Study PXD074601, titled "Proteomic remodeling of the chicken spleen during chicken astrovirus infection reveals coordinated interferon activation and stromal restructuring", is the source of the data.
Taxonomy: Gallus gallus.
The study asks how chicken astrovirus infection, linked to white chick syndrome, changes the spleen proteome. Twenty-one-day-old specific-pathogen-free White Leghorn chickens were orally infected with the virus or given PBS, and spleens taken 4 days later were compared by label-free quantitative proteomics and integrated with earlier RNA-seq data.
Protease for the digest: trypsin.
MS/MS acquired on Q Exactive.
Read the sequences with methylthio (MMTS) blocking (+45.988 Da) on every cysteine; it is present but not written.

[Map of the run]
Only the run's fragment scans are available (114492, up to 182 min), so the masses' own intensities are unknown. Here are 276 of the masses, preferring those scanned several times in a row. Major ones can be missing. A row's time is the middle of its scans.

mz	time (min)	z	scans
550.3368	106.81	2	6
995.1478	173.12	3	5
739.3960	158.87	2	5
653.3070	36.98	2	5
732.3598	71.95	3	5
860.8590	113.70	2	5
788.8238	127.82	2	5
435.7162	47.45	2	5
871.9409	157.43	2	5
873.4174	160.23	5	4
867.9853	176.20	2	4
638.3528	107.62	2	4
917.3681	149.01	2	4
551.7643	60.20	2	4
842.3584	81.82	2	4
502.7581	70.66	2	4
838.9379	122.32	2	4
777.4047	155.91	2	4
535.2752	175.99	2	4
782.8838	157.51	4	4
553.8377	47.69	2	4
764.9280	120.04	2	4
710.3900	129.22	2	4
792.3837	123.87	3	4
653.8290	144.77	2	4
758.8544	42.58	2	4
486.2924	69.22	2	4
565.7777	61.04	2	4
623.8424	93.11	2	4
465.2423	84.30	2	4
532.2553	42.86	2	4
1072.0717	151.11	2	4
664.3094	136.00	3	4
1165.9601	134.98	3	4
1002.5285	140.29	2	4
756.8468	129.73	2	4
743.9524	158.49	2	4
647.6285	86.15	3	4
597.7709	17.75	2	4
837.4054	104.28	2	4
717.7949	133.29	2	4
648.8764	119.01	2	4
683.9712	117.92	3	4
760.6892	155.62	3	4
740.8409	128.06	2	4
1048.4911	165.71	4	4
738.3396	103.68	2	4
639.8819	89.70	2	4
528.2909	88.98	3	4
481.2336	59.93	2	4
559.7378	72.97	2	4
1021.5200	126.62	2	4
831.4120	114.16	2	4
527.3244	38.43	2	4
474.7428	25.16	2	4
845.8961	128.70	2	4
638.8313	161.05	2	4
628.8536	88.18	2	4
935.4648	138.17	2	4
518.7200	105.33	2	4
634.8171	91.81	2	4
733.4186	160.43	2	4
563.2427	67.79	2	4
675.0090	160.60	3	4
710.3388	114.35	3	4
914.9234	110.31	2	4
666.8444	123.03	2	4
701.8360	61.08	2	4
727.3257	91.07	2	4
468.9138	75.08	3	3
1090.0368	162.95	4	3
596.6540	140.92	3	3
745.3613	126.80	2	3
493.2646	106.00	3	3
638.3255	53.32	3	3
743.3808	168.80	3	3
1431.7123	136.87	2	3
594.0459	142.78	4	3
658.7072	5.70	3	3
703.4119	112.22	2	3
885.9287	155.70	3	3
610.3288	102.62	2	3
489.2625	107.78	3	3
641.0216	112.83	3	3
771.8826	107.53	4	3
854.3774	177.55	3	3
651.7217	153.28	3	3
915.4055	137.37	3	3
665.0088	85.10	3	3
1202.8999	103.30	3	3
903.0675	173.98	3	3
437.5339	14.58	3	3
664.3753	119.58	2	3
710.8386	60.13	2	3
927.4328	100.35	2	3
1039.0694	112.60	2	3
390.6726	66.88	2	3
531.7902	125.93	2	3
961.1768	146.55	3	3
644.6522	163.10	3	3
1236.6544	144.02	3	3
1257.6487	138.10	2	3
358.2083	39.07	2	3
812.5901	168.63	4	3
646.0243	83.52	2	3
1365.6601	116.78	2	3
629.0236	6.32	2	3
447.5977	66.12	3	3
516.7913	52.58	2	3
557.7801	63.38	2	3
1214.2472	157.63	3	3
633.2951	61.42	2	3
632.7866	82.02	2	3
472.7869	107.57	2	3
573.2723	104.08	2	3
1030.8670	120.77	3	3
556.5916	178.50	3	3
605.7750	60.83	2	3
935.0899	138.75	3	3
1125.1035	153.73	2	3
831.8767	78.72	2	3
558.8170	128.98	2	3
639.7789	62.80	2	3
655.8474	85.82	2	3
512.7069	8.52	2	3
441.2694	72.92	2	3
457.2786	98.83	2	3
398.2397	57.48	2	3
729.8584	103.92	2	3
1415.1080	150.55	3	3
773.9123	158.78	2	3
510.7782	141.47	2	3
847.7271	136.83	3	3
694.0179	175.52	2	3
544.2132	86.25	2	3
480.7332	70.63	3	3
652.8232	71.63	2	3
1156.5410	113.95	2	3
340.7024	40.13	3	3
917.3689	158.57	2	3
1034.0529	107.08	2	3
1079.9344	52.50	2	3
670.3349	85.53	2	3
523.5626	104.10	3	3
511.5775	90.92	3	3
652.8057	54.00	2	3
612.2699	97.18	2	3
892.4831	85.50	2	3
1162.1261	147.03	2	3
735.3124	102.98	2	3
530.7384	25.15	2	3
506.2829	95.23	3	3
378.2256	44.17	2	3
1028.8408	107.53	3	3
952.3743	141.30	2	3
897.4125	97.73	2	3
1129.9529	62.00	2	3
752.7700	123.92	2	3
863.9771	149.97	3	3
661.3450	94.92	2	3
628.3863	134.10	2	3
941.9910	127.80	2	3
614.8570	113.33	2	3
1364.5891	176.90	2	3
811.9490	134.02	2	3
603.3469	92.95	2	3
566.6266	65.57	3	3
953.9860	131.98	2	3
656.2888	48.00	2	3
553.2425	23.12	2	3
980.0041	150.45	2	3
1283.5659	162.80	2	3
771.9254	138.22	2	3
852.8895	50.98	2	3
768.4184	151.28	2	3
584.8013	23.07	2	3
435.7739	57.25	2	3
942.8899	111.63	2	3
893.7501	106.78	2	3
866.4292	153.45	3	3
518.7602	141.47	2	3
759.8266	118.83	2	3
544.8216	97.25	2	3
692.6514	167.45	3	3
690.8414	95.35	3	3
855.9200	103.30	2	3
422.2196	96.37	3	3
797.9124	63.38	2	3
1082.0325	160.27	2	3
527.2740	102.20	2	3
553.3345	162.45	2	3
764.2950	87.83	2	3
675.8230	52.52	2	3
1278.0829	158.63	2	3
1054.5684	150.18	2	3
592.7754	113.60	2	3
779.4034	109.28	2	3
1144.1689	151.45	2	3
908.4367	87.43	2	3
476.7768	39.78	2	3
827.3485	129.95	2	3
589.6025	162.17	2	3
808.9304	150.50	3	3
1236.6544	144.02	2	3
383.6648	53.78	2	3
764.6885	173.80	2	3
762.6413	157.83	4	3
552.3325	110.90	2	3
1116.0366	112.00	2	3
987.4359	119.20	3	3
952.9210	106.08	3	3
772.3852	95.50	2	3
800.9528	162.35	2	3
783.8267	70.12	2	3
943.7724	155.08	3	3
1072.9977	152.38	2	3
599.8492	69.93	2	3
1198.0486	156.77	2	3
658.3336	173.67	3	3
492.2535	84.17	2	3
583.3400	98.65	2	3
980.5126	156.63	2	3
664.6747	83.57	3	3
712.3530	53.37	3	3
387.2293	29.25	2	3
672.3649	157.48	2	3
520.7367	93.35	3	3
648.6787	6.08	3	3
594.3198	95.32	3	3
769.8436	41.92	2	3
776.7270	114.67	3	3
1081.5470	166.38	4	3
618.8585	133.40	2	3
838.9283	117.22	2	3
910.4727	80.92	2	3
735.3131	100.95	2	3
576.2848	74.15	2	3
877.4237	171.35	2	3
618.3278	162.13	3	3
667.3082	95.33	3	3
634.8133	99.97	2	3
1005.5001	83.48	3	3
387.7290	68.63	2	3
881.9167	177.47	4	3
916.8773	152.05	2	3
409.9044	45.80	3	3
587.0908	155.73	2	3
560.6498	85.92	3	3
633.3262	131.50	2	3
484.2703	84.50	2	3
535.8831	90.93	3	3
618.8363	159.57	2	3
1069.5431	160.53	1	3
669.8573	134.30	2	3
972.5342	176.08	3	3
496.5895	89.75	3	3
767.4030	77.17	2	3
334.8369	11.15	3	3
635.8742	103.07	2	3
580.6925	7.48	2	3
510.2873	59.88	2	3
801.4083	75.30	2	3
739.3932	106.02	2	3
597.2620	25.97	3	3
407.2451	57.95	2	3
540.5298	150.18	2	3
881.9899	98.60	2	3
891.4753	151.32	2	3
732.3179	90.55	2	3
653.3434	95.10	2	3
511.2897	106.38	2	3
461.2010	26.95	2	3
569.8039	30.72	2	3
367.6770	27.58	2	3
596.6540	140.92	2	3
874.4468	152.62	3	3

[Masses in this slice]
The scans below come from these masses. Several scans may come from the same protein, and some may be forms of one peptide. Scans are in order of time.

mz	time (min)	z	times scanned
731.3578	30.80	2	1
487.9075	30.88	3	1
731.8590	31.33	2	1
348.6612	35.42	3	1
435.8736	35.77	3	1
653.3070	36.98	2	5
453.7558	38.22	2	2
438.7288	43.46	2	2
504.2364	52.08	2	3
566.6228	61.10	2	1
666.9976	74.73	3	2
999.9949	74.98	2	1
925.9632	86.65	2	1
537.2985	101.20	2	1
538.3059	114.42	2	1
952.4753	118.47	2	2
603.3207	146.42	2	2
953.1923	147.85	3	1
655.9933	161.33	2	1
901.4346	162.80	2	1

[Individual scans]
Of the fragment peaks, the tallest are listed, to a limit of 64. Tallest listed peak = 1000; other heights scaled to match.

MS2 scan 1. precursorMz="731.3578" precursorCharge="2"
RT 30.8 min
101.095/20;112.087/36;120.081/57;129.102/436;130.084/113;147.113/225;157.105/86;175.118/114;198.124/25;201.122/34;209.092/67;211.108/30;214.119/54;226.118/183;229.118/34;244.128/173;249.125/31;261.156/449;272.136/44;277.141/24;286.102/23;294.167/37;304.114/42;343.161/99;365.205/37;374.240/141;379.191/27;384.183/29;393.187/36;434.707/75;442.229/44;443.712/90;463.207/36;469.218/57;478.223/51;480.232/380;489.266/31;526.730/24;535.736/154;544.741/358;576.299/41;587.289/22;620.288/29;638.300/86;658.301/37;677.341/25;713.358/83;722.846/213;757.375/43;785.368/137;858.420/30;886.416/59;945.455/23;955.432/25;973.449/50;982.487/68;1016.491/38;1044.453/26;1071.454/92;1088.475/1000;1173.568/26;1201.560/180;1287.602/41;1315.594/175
What it could be:
#1 RHADGTFTSDINK (0.99)
Protein: Pro-glucagon (GCG, P68259)
Fragment annotation: 112.087 is R-NH3 immonium, 120.081 is F immonium, 129.102 is y1-H2O, 130.084 is y1-NH3, 147.113 is y1, 201.122 is DI-CO internal, 229.118 is DI internal, 244.128 is y2-NH3, 249.125 is TF internal, 261.156 is y2, 277.141 is b2-NH3, 286.102 is TSD-H2O internal, 294.167 is b2, 304.114 is TSD internal, 343.161 is DIN internal, 365.205 is b3, 374.240 is y3, 384.183 is b7-H2O^2, 393.187 is b7^2, 434.707 is b8-H2O^2, 443.712 is b8^2, 463.207 is b4-NH3, 478.223 is b9-H2O^2, 480.232 is b4, 489.266 is y4, 535.736 is b10-H2O^2, 544.741 is b10^2, 576.299 is y5, 620.288 is b6-H2O, 638.300 is b6, 658.301 is b12^2, 677.341 is y6, 722.846 is precursor-NH3^2, 757.375 is a7, 785.368 is b7, 858.420 is a8, 886.416 is b8, 945.455 is a9, 955.432 is b9-H2O, 973.449 is b9, 982.487 is y9, 1071.454 is b10-NH3, 1088.475 is b10, 1173.568 is a11, 1201.560 is b11, 1287.602 is y12-H2O, 1315.594 is b12

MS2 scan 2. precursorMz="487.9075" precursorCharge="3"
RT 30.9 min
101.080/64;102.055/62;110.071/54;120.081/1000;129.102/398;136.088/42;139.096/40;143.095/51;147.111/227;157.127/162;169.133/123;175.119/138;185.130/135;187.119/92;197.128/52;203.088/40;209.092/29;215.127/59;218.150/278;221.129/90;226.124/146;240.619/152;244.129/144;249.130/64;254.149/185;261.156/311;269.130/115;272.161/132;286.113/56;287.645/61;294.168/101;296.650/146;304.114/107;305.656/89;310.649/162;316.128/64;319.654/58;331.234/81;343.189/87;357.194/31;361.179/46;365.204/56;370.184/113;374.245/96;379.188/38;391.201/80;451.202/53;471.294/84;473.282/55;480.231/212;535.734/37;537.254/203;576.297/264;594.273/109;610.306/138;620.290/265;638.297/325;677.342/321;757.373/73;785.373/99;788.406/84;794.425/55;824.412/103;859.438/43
The same neutral mass as scan 1, at another charge and at about the same time. Recurring here: scan 1's b4, b6, b7, y1, y2, y3, y5 and y6.
What it could be:
#1 RHADGTFTSDINK (0.99)
Protein: Pro-glucagon (GCG, P68259)
Fragment annotation: 110.071 is H immonium, 120.081 is F immonium, 129.102 is y1-H2O, 147.111 is y1, 240.619 is b4^2, 244.129 is y2-NH3, 261.156 is y2, 269.130 is b5^2, 294.168 is b2, 304.114 is TSD internal, 310.649 is b6-H2O^2, 319.654 is b6^2, 365.204 is b3, 374.245 is y3, 480.231 is b4, 535.734 is b10-H2O^2, 537.254 is b5, 576.297 is y5, 610.306 is a6, 620.290 is b6-H2O, 638.297 is b6, 677.342 is y6, 757.373 is a7, 785.373 is b7, 824.412 is y7

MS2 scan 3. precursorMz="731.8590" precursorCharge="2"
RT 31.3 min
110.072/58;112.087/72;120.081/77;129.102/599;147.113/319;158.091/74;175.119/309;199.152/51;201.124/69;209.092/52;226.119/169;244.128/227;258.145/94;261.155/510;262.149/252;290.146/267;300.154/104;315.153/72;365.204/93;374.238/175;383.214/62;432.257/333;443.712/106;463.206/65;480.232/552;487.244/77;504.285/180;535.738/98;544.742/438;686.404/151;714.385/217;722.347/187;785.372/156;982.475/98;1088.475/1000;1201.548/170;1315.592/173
What it could be:
#1 RHADGTFTSDINK picked at isotope +1 (0.99)
Protein: Pro-glucagon (GCG, P68259)
Fragment annotation: 110.072 is H immonium, 112.087 is R-NH3 immonium, 120.081 is F immonium, 129.102 is y1-H2O, 147.113 is y1, 244.128 is y2-NH3, 261.155 is y2, 365.204 is b3, 374.238 is y3, 443.712 is b8^2, 463.206 is b4-NH3, 480.232 is b4, 535.738 is b10-H2O^2, 544.742 is b10^2, 722.347 is precursor-H2O^2, 785.372 is b7, 982.475 is y9, 1088.475 is b10, 1201.548 is b11, 1315.592 is b12

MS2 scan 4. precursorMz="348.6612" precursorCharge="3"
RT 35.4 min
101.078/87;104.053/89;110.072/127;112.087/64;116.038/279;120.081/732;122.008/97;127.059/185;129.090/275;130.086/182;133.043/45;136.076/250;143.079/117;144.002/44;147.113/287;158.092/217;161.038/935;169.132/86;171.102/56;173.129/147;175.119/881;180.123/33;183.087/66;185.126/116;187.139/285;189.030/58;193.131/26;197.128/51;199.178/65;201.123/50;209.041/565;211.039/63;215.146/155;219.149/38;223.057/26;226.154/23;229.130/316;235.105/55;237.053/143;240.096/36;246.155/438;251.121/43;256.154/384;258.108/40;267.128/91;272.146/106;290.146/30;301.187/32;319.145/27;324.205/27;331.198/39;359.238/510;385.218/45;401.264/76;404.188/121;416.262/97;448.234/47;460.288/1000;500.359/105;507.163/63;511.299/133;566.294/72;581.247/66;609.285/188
What it could be: unassigned

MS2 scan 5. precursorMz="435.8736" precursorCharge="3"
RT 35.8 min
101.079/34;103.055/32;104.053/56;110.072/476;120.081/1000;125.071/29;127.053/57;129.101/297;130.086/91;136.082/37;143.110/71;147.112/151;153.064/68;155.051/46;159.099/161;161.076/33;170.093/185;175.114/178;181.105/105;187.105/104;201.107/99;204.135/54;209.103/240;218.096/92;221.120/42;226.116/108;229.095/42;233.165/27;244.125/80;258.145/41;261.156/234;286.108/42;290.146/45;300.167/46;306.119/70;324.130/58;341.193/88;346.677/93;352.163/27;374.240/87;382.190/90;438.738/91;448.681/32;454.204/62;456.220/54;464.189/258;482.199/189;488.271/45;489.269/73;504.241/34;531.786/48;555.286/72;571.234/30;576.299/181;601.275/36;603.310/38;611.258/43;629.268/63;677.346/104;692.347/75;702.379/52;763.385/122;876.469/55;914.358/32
Against scan 2, this peptide measures about 156.10 Da lighter. The peaks in common include that scan's y1, y2, y3, y5 and y6. Shifted by that mass: that scan's b3 to 209.103 (b2 here), b4 to 324.130 (b3 here), b6 to 482.199 (b5 here), b7 to 629.268 (b6 here).
What it could be:
#1 HADGTFTSDINK (0.99)
Protein: Pro-glucagon (GCG, P68259)
Fragment annotation: 110.072 is H immonium, 120.081 is F immonium, 129.101 is y1-H2O, 130.086 is y1-NH3, 147.112 is y1, 209.103 is b2, 261.156 is y2, 306.119 is b3-H2O, 324.130 is b3, 374.240 is y3, 454.204 is a5, 464.189 is b5-H2O, 482.199 is b5, 489.269 is y4, 576.299 is y5, 601.275 is a6, 611.258 is b6-H2O, 629.268 is b6, 677.346 is y6, 914.358 is b9-H2O

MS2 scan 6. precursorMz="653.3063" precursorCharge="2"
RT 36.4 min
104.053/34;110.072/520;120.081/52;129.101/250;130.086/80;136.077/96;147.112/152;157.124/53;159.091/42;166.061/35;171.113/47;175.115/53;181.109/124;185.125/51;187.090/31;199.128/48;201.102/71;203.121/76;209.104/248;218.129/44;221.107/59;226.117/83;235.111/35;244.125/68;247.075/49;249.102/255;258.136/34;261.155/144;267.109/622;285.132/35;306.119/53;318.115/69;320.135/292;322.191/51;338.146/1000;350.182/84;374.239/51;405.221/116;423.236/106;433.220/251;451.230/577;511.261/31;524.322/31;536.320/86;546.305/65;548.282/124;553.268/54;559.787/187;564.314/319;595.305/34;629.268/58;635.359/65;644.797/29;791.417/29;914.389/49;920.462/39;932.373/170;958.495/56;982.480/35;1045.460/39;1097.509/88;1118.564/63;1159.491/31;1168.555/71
The same neutral mass as scan 5, at another charge. Recurring here: scan 5's b2, b6, y1, y2 and y3.
What it could be:
#1 HADGTFTSDINK (0.99)
Protein: Pro-glucagon (GCG, P68259)
Fragment annotation: 110.072 is H immonium, 120.081 is F immonium, 129.101 is y1-H2O, 130.086 is y1-NH3, 147.112 is y1, 181.109 is a2, 209.104 is b2, 244.125 is y2-NH3, 261.155 is y2, 306.119 is b3-H2O, 374.239 is y3, 629.268 is b6, 644.797 is precursor-NH3^2, 932.373 is b9, 982.480 is y9, 1045.460 is b10, 1097.509 is y10, 1159.491 is b11, 1168.555 is y11

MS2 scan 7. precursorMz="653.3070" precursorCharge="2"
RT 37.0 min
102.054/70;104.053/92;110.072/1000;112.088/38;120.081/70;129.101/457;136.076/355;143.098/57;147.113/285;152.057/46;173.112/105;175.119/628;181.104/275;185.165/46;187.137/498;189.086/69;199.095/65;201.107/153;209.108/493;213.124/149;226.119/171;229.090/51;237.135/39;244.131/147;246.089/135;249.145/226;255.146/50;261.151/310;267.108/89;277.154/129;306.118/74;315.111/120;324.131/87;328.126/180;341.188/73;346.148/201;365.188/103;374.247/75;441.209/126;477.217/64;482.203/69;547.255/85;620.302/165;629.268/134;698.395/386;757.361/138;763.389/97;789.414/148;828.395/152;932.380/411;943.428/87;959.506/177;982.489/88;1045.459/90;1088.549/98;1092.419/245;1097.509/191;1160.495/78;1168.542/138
Same neutral mass as scan 5, at another charge. Recurring here: scan 5's b3, b5, b6, y1, y2 and y3.
What it could be:
#1 HADGTFTSDINK (0.99)
Protein: Pro-glucagon (GCG, P68259)
Fragment annotation: 110.072 is H immonium, 120.081 is F immonium, 129.101 is y1-H2O, 147.113 is y1, 244.131 is y2-NH3, 261.151 is y2, 306.118 is b3-H2O, 324.131 is b3, 374.247 is y3, 482.203 is b5, 629.268 is b6, 932.380 is b9, 982.489 is y9, 1045.459 is b10, 1097.509 is y10, 1168.542 is y11
Probably co-isolated: TLCDAHTQTDR, charge 2, m/z 653.78; its peaks: 175.119 is y1, 620.302 is y5, 757.361 is y6, 828.395 is y7, 943.428 is y8, 1092.419 is y9

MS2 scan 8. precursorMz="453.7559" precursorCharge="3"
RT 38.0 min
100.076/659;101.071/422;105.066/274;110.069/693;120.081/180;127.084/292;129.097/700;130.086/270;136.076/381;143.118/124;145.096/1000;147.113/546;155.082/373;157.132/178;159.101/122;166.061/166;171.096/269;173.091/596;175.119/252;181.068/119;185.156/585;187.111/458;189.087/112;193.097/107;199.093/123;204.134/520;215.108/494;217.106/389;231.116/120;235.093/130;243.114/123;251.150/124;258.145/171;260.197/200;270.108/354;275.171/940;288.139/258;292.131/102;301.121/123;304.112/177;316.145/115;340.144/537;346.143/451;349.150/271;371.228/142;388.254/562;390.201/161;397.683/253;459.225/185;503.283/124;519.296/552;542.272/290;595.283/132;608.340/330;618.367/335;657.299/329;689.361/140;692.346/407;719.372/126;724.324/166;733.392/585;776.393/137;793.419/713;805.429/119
What it could be: no peptide assigned

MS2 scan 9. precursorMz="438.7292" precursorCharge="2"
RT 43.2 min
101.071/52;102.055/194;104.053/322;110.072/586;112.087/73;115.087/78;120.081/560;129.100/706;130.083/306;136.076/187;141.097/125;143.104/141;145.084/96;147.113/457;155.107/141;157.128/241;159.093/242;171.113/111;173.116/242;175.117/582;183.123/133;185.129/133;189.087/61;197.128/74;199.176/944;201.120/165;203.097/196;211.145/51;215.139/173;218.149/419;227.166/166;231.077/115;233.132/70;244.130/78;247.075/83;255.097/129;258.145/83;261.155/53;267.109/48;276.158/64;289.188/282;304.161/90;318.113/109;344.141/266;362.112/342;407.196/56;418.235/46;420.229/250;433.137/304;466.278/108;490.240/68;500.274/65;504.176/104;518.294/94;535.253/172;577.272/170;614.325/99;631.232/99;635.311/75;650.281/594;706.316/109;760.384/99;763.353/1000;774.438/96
What it could be:
#1 ILDDMAAK (0.99)
Protein: Pro-glucagon (GCG, P68259)
Fragment annotation: 104.053 is M immonium, 147.113 is y1, 201.120 is y2-NH3, 218.149 is y2, 289.188 is y3, 318.113 is DMA internal, 420.229 is y4, 433.137 is DDMA internal, 535.253 is y5, 650.281 is y6, 763.353 is y7

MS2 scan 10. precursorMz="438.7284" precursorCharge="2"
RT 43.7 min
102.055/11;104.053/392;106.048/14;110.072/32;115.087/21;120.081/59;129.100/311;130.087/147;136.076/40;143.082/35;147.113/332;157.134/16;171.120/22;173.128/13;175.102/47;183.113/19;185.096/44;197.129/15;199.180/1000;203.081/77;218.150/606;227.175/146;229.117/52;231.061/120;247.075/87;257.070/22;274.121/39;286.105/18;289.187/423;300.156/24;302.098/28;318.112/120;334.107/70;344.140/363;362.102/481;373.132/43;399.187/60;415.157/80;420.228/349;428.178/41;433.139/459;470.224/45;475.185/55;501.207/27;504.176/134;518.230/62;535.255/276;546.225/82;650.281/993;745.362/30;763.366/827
Same precursor as scan 9. Shared peaks include scan 9's y1, y2, y3, y4, y5, y6 and y7.
What it could be:
#1 ILDDMAAK (0.99)
Protein: Pro-glucagon (GCG, P68259)
Fragment annotation: 104.053 is M immonium, 115.087 is AA-CO internal, 130.087 is y1-NH3, 143.082 is AA internal, 147.113 is y1, 199.180 is a2, 218.150 is y2, 227.175 is b2, 229.117 is LD internal, 231.061 is DD internal, 247.075 is DM internal, 274.121 is MAA internal, 289.187 is y3, 318.112 is DMA internal, 362.102 is DDM internal, 420.228 is y4, 433.139 is DDMA internal, 475.185 is LDDM internal, 518.230 is y5-NH3, 535.255 is y5, 650.281 is y6, 745.362 is y7-H2O, 763.366 is y7

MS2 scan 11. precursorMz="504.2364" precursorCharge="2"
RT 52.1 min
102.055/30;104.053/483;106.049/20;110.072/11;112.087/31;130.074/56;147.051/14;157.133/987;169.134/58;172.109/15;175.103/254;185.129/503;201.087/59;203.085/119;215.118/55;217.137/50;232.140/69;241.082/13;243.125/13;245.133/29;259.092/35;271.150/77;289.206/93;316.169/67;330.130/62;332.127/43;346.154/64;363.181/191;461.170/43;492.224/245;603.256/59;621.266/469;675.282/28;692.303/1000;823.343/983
What it could be:
#1 ALMAEEMGR (0.99)
Protein: Pro-glucagon (GCG, P68259)
Fragment annotation: 102.055 is E immonium, 104.053 is M immonium, 112.087 is R-NH3 immonium, 157.133 is a2, 185.129 is b2, 201.087 is AE internal, 203.085 is MA internal, 217.137 is LM-CO internal, 232.140 is y2, 241.082 is EE-H2O internal, 245.133 is LM internal, 259.092 is EE internal, 316.169 is b3, 330.130 is AEE internal, 332.127 is MAE internal, 346.154 is y3-NH3, 363.181 is y3, 461.170 is MAEE internal, 492.224 is y4, 603.256 is y5-H2O, 621.266 is y5, 675.282 is y6-NH3, 692.303 is y6, 823.343 is y7

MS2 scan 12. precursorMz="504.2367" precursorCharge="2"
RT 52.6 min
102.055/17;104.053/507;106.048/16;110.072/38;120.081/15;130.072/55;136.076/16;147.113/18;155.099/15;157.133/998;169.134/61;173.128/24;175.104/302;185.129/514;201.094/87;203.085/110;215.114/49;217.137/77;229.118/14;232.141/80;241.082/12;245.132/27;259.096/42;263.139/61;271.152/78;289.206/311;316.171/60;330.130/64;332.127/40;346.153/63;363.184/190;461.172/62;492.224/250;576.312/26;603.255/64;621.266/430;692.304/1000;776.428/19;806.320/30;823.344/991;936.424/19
Same precursor as scan 11. The peaks in common include scan 11's b2, b3, y2, y3, y4, y5, y6 and y7.
What it could be:
#1 ALMAEEMGR (0.99)
Protein: Pro-glucagon (GCG, P68259)
Fragment annotation: 102.055 is E immonium, 104.053 is M immonium, 157.133 is a2, 185.129 is b2, 203.085 is MA internal, 215.114 is y2-NH3, 217.137 is LM-CO internal, 232.141 is y2, 245.132 is LM internal, 316.171 is b3, 330.130 is AEE internal, 332.127 is MAE internal, 346.153 is y3-NH3, 363.184 is y3, 461.172 is MAEE internal, 492.224 is y4, 603.255 is y5-H2O, 621.266 is y5, 692.304 is y6, 806.320 is y7-NH3, 823.344 is y7, 936.424 is y8

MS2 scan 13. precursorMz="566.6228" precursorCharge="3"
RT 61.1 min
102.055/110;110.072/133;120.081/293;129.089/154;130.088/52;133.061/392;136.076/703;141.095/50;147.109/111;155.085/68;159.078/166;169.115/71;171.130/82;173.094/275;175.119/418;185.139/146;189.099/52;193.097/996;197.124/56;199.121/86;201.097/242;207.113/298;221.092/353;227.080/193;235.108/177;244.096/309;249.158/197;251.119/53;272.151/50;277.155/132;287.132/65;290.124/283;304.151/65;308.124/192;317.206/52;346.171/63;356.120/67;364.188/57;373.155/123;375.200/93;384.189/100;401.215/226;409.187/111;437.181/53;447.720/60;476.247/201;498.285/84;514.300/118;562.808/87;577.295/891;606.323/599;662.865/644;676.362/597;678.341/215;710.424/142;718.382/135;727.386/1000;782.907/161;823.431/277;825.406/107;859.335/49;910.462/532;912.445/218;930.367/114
What it could be:
#1 DQELSEREPVLPER picked at isotope +1 (0.99)
Protein: NADH dehydrogenase [ubiquinone] 1 beta subcomplex subunit 6 (NDUFB6, E1BT94)
Fragment annotation: 102.055 is E immonium, 175.119 is y1, 244.096 is b2, 287.132 is y2-NH3, 384.189 is y3-NH3, 401.215 is y3, 498.285 is y8^2, 514.300 is y4, 562.808 is y9^2, 606.323 is y10^2, 662.865 is y11^2, 710.424 is y6, 718.382 is y12-H2O^2, 727.386 is y12^2, 782.907 is y13-NH3^2

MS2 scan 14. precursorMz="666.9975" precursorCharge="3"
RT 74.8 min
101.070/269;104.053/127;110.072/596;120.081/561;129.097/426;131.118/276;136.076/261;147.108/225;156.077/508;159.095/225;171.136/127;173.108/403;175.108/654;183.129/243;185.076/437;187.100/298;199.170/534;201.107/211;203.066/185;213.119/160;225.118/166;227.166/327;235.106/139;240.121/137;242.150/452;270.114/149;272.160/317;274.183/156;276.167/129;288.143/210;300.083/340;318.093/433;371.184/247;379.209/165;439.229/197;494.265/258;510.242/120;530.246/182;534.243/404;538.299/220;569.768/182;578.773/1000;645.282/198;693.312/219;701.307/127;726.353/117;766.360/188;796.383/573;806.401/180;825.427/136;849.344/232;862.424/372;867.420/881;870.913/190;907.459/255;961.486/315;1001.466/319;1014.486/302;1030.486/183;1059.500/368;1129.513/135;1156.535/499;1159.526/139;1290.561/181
What it could be:
#1 ILETGETVPPLADEPSGHH (0.90)
Protein: NADH dehydrogenase [ubiquinone] 1 beta subcomplex subunit 6 (NDUFB6, E1BT94)
Fragment annotation: 110.072 is H immonium, 156.077 is y1, 530.246 is y10^2, 534.243 is y5, 569.768 is y11-H2O^2, 578.773 is y11^2, 645.282 is y6-H2O, 825.427 is b8-H2O, 849.344 is y8, 1059.500 is y10, 1156.535 is y11

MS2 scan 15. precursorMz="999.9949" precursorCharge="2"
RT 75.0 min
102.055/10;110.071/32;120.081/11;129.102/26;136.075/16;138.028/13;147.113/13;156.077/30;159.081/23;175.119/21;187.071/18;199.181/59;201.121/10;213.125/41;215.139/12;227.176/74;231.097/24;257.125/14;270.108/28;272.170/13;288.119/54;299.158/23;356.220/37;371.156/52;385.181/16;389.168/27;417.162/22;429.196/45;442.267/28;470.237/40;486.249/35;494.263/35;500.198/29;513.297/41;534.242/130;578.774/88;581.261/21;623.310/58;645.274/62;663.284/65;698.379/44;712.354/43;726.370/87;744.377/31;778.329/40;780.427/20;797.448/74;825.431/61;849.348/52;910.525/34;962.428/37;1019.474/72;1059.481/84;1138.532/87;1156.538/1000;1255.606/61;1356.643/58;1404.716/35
Same neutral mass as scan 14, in a different charge state and at about the same time. The peaks in common include scan 14's y1, y5, y8, y10, y11 and y11^2.
What it could be:
#1 ILETGETVPPLADEPSGHH (0.98)
Protein: NADH dehydrogenase [ubiquinone] 1 beta subcomplex subunit 6 (NDUFB6, E1BT94)
Fragment annotation: 102.055 is E immonium, 110.071 is H immonium, 156.077 is y1, 187.071 is GE internal, 199.181 is a2, 227.176 is b2, 231.097 is ET internal, 270.108 is ETG-H2O internal, 288.119 is ETG internal, 356.220 is b3, 371.156 is EPSG internal, 389.168 is TGET internal, 417.162 is ETGE internal, 429.196 is LADE internal, 494.263 is PPLAD internal, 534.242 is y5, 578.774 is y11^2, 645.274 is y6-H2O, 663.284 is y6, 726.370 is b7-H2O, 744.377 is b7, 825.431 is b8-H2O, 849.348 is y8, 962.428 is y9, 1059.481 is y10, 1138.532 is y11-H2O, 1156.538 is y11, 1255.606 is y12, 1356.643 is y13

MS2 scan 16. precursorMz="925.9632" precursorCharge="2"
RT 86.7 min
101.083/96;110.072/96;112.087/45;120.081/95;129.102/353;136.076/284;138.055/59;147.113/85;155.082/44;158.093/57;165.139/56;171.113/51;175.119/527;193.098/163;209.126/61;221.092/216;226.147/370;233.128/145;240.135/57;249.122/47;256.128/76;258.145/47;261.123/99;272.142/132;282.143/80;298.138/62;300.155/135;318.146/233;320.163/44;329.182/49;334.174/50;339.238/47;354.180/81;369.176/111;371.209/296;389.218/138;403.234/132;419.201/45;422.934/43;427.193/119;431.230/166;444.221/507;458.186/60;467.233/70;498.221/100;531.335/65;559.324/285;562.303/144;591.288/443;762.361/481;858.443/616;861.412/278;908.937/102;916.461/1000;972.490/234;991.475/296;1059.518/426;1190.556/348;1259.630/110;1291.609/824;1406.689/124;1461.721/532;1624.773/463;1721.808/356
What it could be:
#1 KPYGITMSNPAVFPGDR picked at isotope +1 (0.99)
Protein: NADH dehydrogenase [ubiquinone] 1 beta subcomplex subunit 6 (NDUFB6, E1BT94)
Fragment annotation: 112.087 is R-NH3 immonium, 120.081 is F immonium, 136.076 is Y immonium, 155.082 is PG internal, 158.093 is y1-NH3, 171.113 is GI internal, 175.119 is y1, 193.098 is YG-CO internal, 209.126 is b2-NH3, 221.092 is YG internal, 233.128 is PY-CO internal, 261.123 is PY internal, 318.146 is PYG internal, 334.174 is YGI internal, 371.209 is b3-H2O, 389.218 is b3, 427.193 is y4-NH3, 431.230 is PYGI internal, 444.221 is y4, 559.324 is b5, 591.288 is y5, 858.443 is y8, 861.412 is y16^2, 916.461 is precursor-H2O^2, 972.490 is y9, 1059.518 is y10, 1190.556 is y11, 1259.630 is b12, 1291.609 is y12, 1406.689 is b13, 1461.721 is y14, 1624.773 is y15, 1721.808 is y16

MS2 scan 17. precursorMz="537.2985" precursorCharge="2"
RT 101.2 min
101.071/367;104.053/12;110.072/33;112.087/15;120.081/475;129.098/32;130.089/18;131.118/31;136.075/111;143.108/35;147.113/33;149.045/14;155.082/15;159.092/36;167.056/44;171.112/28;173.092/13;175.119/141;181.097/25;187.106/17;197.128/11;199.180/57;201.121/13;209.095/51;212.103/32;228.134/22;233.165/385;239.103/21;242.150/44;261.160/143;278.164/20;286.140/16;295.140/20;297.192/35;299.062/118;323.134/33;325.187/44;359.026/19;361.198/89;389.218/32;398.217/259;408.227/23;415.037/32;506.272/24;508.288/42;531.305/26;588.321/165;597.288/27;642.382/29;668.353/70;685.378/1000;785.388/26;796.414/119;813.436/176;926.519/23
What it could be:
#1 FLQPGGLWR (0.99)
Protein: NADH dehydrogenase [ubiquinone] 1 beta subcomplex subunit 6 (NDUFB6, E1BT94)
Fragment annotation: 101.071 is Q immonium, 112.087 is R-NH3 immonium, 120.081 is F immonium, 155.082 is PG internal, 159.092 is W immonium, 171.112 is GL internal, 175.119 is y1, 212.103 is PGG internal, 228.134 is GGL internal, 233.165 is a2, 242.150 is LQ internal, 261.160 is b2, 325.187 is PGGL internal, 361.198 is y2, 389.218 is b3, 531.305 is y4, 588.321 is y5, 668.353 is y6-NH3, 685.378 is y6, 796.414 is y7-NH3, 813.436 is y7, 926.519 is y8

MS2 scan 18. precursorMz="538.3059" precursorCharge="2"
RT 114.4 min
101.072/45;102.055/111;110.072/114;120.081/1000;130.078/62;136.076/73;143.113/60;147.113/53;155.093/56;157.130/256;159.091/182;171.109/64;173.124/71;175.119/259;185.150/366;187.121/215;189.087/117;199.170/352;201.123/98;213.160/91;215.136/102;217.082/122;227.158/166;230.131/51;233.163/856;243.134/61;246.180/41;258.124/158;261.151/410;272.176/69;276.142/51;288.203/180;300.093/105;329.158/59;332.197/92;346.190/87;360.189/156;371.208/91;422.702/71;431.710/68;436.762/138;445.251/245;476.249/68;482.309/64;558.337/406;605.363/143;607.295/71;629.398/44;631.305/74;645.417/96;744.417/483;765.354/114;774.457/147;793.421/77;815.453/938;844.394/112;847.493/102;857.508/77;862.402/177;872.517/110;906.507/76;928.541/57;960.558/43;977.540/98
What it could be:
#1 FIAWLVNGR (0.99)
Protein: Pro-glucagon (GCG, P68259)
Fragment annotation: 120.081 is F immonium, 159.091 is W immonium, 175.119 is y1, 213.160 is LV internal, 230.131 is AW-CO internal, 233.163 is a2, 258.124 is AW internal, 329.158 is y3-NH3, 332.197 is b3, 371.208 is IAW internal, 445.251 is y4, 558.337 is y5, 744.417 is y6, 815.453 is y7, 928.541 is y8

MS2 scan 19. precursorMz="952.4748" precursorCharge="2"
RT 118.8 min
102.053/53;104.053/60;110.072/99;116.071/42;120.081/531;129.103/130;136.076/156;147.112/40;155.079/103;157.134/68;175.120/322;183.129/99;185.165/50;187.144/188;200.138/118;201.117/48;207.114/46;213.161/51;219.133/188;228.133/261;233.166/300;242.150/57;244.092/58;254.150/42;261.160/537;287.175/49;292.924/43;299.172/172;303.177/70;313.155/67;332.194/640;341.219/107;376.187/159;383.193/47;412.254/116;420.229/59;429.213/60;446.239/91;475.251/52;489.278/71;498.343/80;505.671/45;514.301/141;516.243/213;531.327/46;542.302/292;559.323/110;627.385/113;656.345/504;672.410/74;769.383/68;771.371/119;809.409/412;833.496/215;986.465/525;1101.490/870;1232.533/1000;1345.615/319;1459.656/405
What it could be: not identified

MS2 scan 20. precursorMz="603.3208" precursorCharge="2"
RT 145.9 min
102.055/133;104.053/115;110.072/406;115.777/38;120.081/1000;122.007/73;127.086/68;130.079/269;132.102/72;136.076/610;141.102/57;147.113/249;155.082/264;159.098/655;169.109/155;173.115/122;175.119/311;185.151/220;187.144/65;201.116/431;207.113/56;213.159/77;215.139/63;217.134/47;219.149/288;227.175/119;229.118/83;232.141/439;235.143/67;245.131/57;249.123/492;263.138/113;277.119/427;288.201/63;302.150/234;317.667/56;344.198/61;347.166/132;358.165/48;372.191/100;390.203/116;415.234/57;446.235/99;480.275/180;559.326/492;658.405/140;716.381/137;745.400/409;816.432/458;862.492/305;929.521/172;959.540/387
What it could be:
#1 EFIAWLVN[+0.9840]GR (0.99)
Protein: Pro-glucagon (GCG, P68259)
Fragment annotation: 102.055 is a1, 120.081 is F immonium, 175.119 is y1, 213.159 is LV internal, 232.141 is y2, 249.123 is a2, 277.119 is b2, 347.166 is y3, 372.191 is b3-H2O, 390.203 is b3, 446.235 is y4, 559.326 is y5, 745.400 is y6, 816.432 is y7, 929.521 is y8

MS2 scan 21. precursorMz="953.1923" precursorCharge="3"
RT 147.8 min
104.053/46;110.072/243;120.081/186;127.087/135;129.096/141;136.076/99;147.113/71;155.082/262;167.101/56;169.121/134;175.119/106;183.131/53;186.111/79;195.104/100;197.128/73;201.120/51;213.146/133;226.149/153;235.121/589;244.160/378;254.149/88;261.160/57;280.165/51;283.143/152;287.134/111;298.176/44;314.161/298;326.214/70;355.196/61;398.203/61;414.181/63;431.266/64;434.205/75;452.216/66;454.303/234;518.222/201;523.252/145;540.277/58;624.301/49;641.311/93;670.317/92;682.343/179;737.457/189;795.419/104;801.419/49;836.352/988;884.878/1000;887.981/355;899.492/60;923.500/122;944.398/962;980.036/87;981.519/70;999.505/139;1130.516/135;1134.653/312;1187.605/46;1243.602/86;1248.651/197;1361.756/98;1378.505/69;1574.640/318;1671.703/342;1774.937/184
What it could be:
#1 GPVTNAFIVLAPANMLNPDGKPSVPLPK (0.90)
Protein: WD repeat-containing protein 18 (WDR18, A0A8V1AC74)
Fragment annotation: 104.053 is M immonium, 120.081 is F immonium, 127.087 is a2, 147.113 is y1, 155.082 is b2, 254.149 is b3, 280.165 is PVT-H2O internal, 287.134 is TNA internal, 298.176 is PVT internal, 355.196 is b4, 398.203 is PDGK internal, 414.181 is PANM internal, 431.266 is AFIV internal, 434.205 is TNAF internal, 452.216 is b5-NH3, 454.303 is y4, 523.252 is b6-NH3, 540.277 is b6, 641.311 is PANMLN internal, 670.317 is b7-NH3, 737.457 is y7, 795.419 is y15-NH3^2, 887.981 is y17^2, 899.492 is b9, 923.500 is y18^2, 980.036 is y19^2, 1134.653 is y11, 1361.756 is y13, 1774.937 is y17

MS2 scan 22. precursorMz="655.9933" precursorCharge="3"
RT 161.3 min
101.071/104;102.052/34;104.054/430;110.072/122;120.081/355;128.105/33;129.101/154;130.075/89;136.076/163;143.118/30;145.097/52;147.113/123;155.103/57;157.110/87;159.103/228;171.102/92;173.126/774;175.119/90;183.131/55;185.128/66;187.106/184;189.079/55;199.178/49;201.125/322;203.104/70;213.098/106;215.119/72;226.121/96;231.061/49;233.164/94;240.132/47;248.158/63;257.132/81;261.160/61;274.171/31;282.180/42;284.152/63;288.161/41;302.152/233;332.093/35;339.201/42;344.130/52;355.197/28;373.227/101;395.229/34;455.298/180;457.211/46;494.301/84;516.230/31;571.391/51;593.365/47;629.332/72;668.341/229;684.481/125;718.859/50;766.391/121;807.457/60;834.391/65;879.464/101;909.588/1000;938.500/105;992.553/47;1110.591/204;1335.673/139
What it could be:
#1 VSIDDTPDMILHSFFTK (0.99)
Protein: Phosphatidylinositol 4,5-bisphosphate 3-kinase catalytic subunit gamma isoform (PIK3CG, A0A8V0XVL2)
Fragment annotation: 104.054 is M immonium, 110.072 is H immonium, 120.081 is F immonium, 129.101 is y1-H2O, 147.113 is y1, 187.106 is b2, 248.158 is y2, 282.180 is b3-H2O, 395.229 is y3, 457.211 is PDMI internal, 629.332 is y5, 668.341 is y11^2, 718.859 is y12^2, 766.391 is y6, 879.464 is y7, 992.553 is y8, 1335.673 is y11
Probably co-isolated: TVTAMDVVYALK, charge 2, m/z 655.85; its peaks: 593.365 is y5, 807.457 is y7, 938.500 is y8, 1110.591 is y10

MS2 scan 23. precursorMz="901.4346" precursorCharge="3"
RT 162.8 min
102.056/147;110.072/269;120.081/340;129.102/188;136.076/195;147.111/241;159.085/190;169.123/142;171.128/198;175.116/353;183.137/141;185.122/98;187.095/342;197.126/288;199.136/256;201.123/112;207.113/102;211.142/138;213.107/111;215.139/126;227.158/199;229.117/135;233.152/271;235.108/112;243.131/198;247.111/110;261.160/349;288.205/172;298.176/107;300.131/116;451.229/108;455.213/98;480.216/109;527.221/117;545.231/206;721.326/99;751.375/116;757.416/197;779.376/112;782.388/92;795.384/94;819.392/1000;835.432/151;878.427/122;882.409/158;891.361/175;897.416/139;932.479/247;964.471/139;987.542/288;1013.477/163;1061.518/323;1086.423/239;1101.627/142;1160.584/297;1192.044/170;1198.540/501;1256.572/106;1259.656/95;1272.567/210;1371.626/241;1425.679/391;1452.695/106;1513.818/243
What it could be:
#1 TSGGGGQPEEGELIEVVEIPLEDSMK picked at isotope +2 (0.90)
Protein: Nudix hydrolase 14 (NUDT14, A0A8V0ZB74)
Fragment annotation: 102.056 is E immonium, 129.102 is y1-H2O, 147.111 is y1, 300.131 is GGGQ internal, 455.213 is PLED internal, 480.216 is y4, 527.221 is b7-H2O, 545.231 is b7, 819.392 is y7, 932.479 is y8, 1061.518 is y9, 1086.423 is b12, 1160.584 is y10, 1259.656 is y11

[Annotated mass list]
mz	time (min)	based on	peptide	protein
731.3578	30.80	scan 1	RHADGTFTSDINK	GCG
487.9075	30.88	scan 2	RHADGTFTSDINK	GCG
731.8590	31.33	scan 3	RHADGTFTSDINK picked at isotope +1	GCG
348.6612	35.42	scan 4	not assigned	-
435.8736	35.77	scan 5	HADGTFTSDINK	GCG
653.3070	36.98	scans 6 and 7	HADGTFTSDINK	GCG
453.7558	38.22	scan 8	not assigned	-
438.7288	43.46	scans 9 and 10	ILDDMAAK	GCG
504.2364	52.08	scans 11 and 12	ALMAEEMGR	GCG
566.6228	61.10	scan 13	DQELSEREPVLPER picked at isotope +1	NDUFB6
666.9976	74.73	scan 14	ILETGETVPPLADEPSGHH	NDUFB6
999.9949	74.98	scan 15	ILETGETVPPLADEPSGHH	NDUFB6
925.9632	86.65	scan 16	KPYGITMSNPAVFPGDR picked at isotope +1	NDUFB6
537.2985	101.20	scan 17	FLQPGGLWR	NDUFB6
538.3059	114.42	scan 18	FIAWLVNGR	GCG
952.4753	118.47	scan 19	not assigned	-
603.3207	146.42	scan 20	EFIAWLVN[+0.9840]GR	GCG
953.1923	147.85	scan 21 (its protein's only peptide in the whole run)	GPVTNAFIVLAPANMLNPDGKPSVPLPK	WDR18 (rests on one peptide)
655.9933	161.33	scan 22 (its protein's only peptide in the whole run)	VSIDDTPDMILHSFFTK	PIK3CG (rests on one peptide)
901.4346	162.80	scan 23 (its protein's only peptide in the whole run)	TSGGGGQPEEGELIEVVEIPLEDSMK picked at isotope +2	NUDT14 (rests on one peptide)

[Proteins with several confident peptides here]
- Scans 1, 2, 3, 5, 6, 7, 9, 10, 11, 12, 18 and 20: 6 peptides of Pro-glucagon (GCG, P68259). These scans cover residues 138-147 and 156-185 of its 206 residues.
- Scans 13, 14, 15, 16 and 17: 4 peptides of NADH dehydrogenase [ubiquinone] 1 beta subcomplex subunit 6 (NDUFB6, E1BT94). These scans cover residues 25-38, 50-58 and 93-128 of its 128 residues.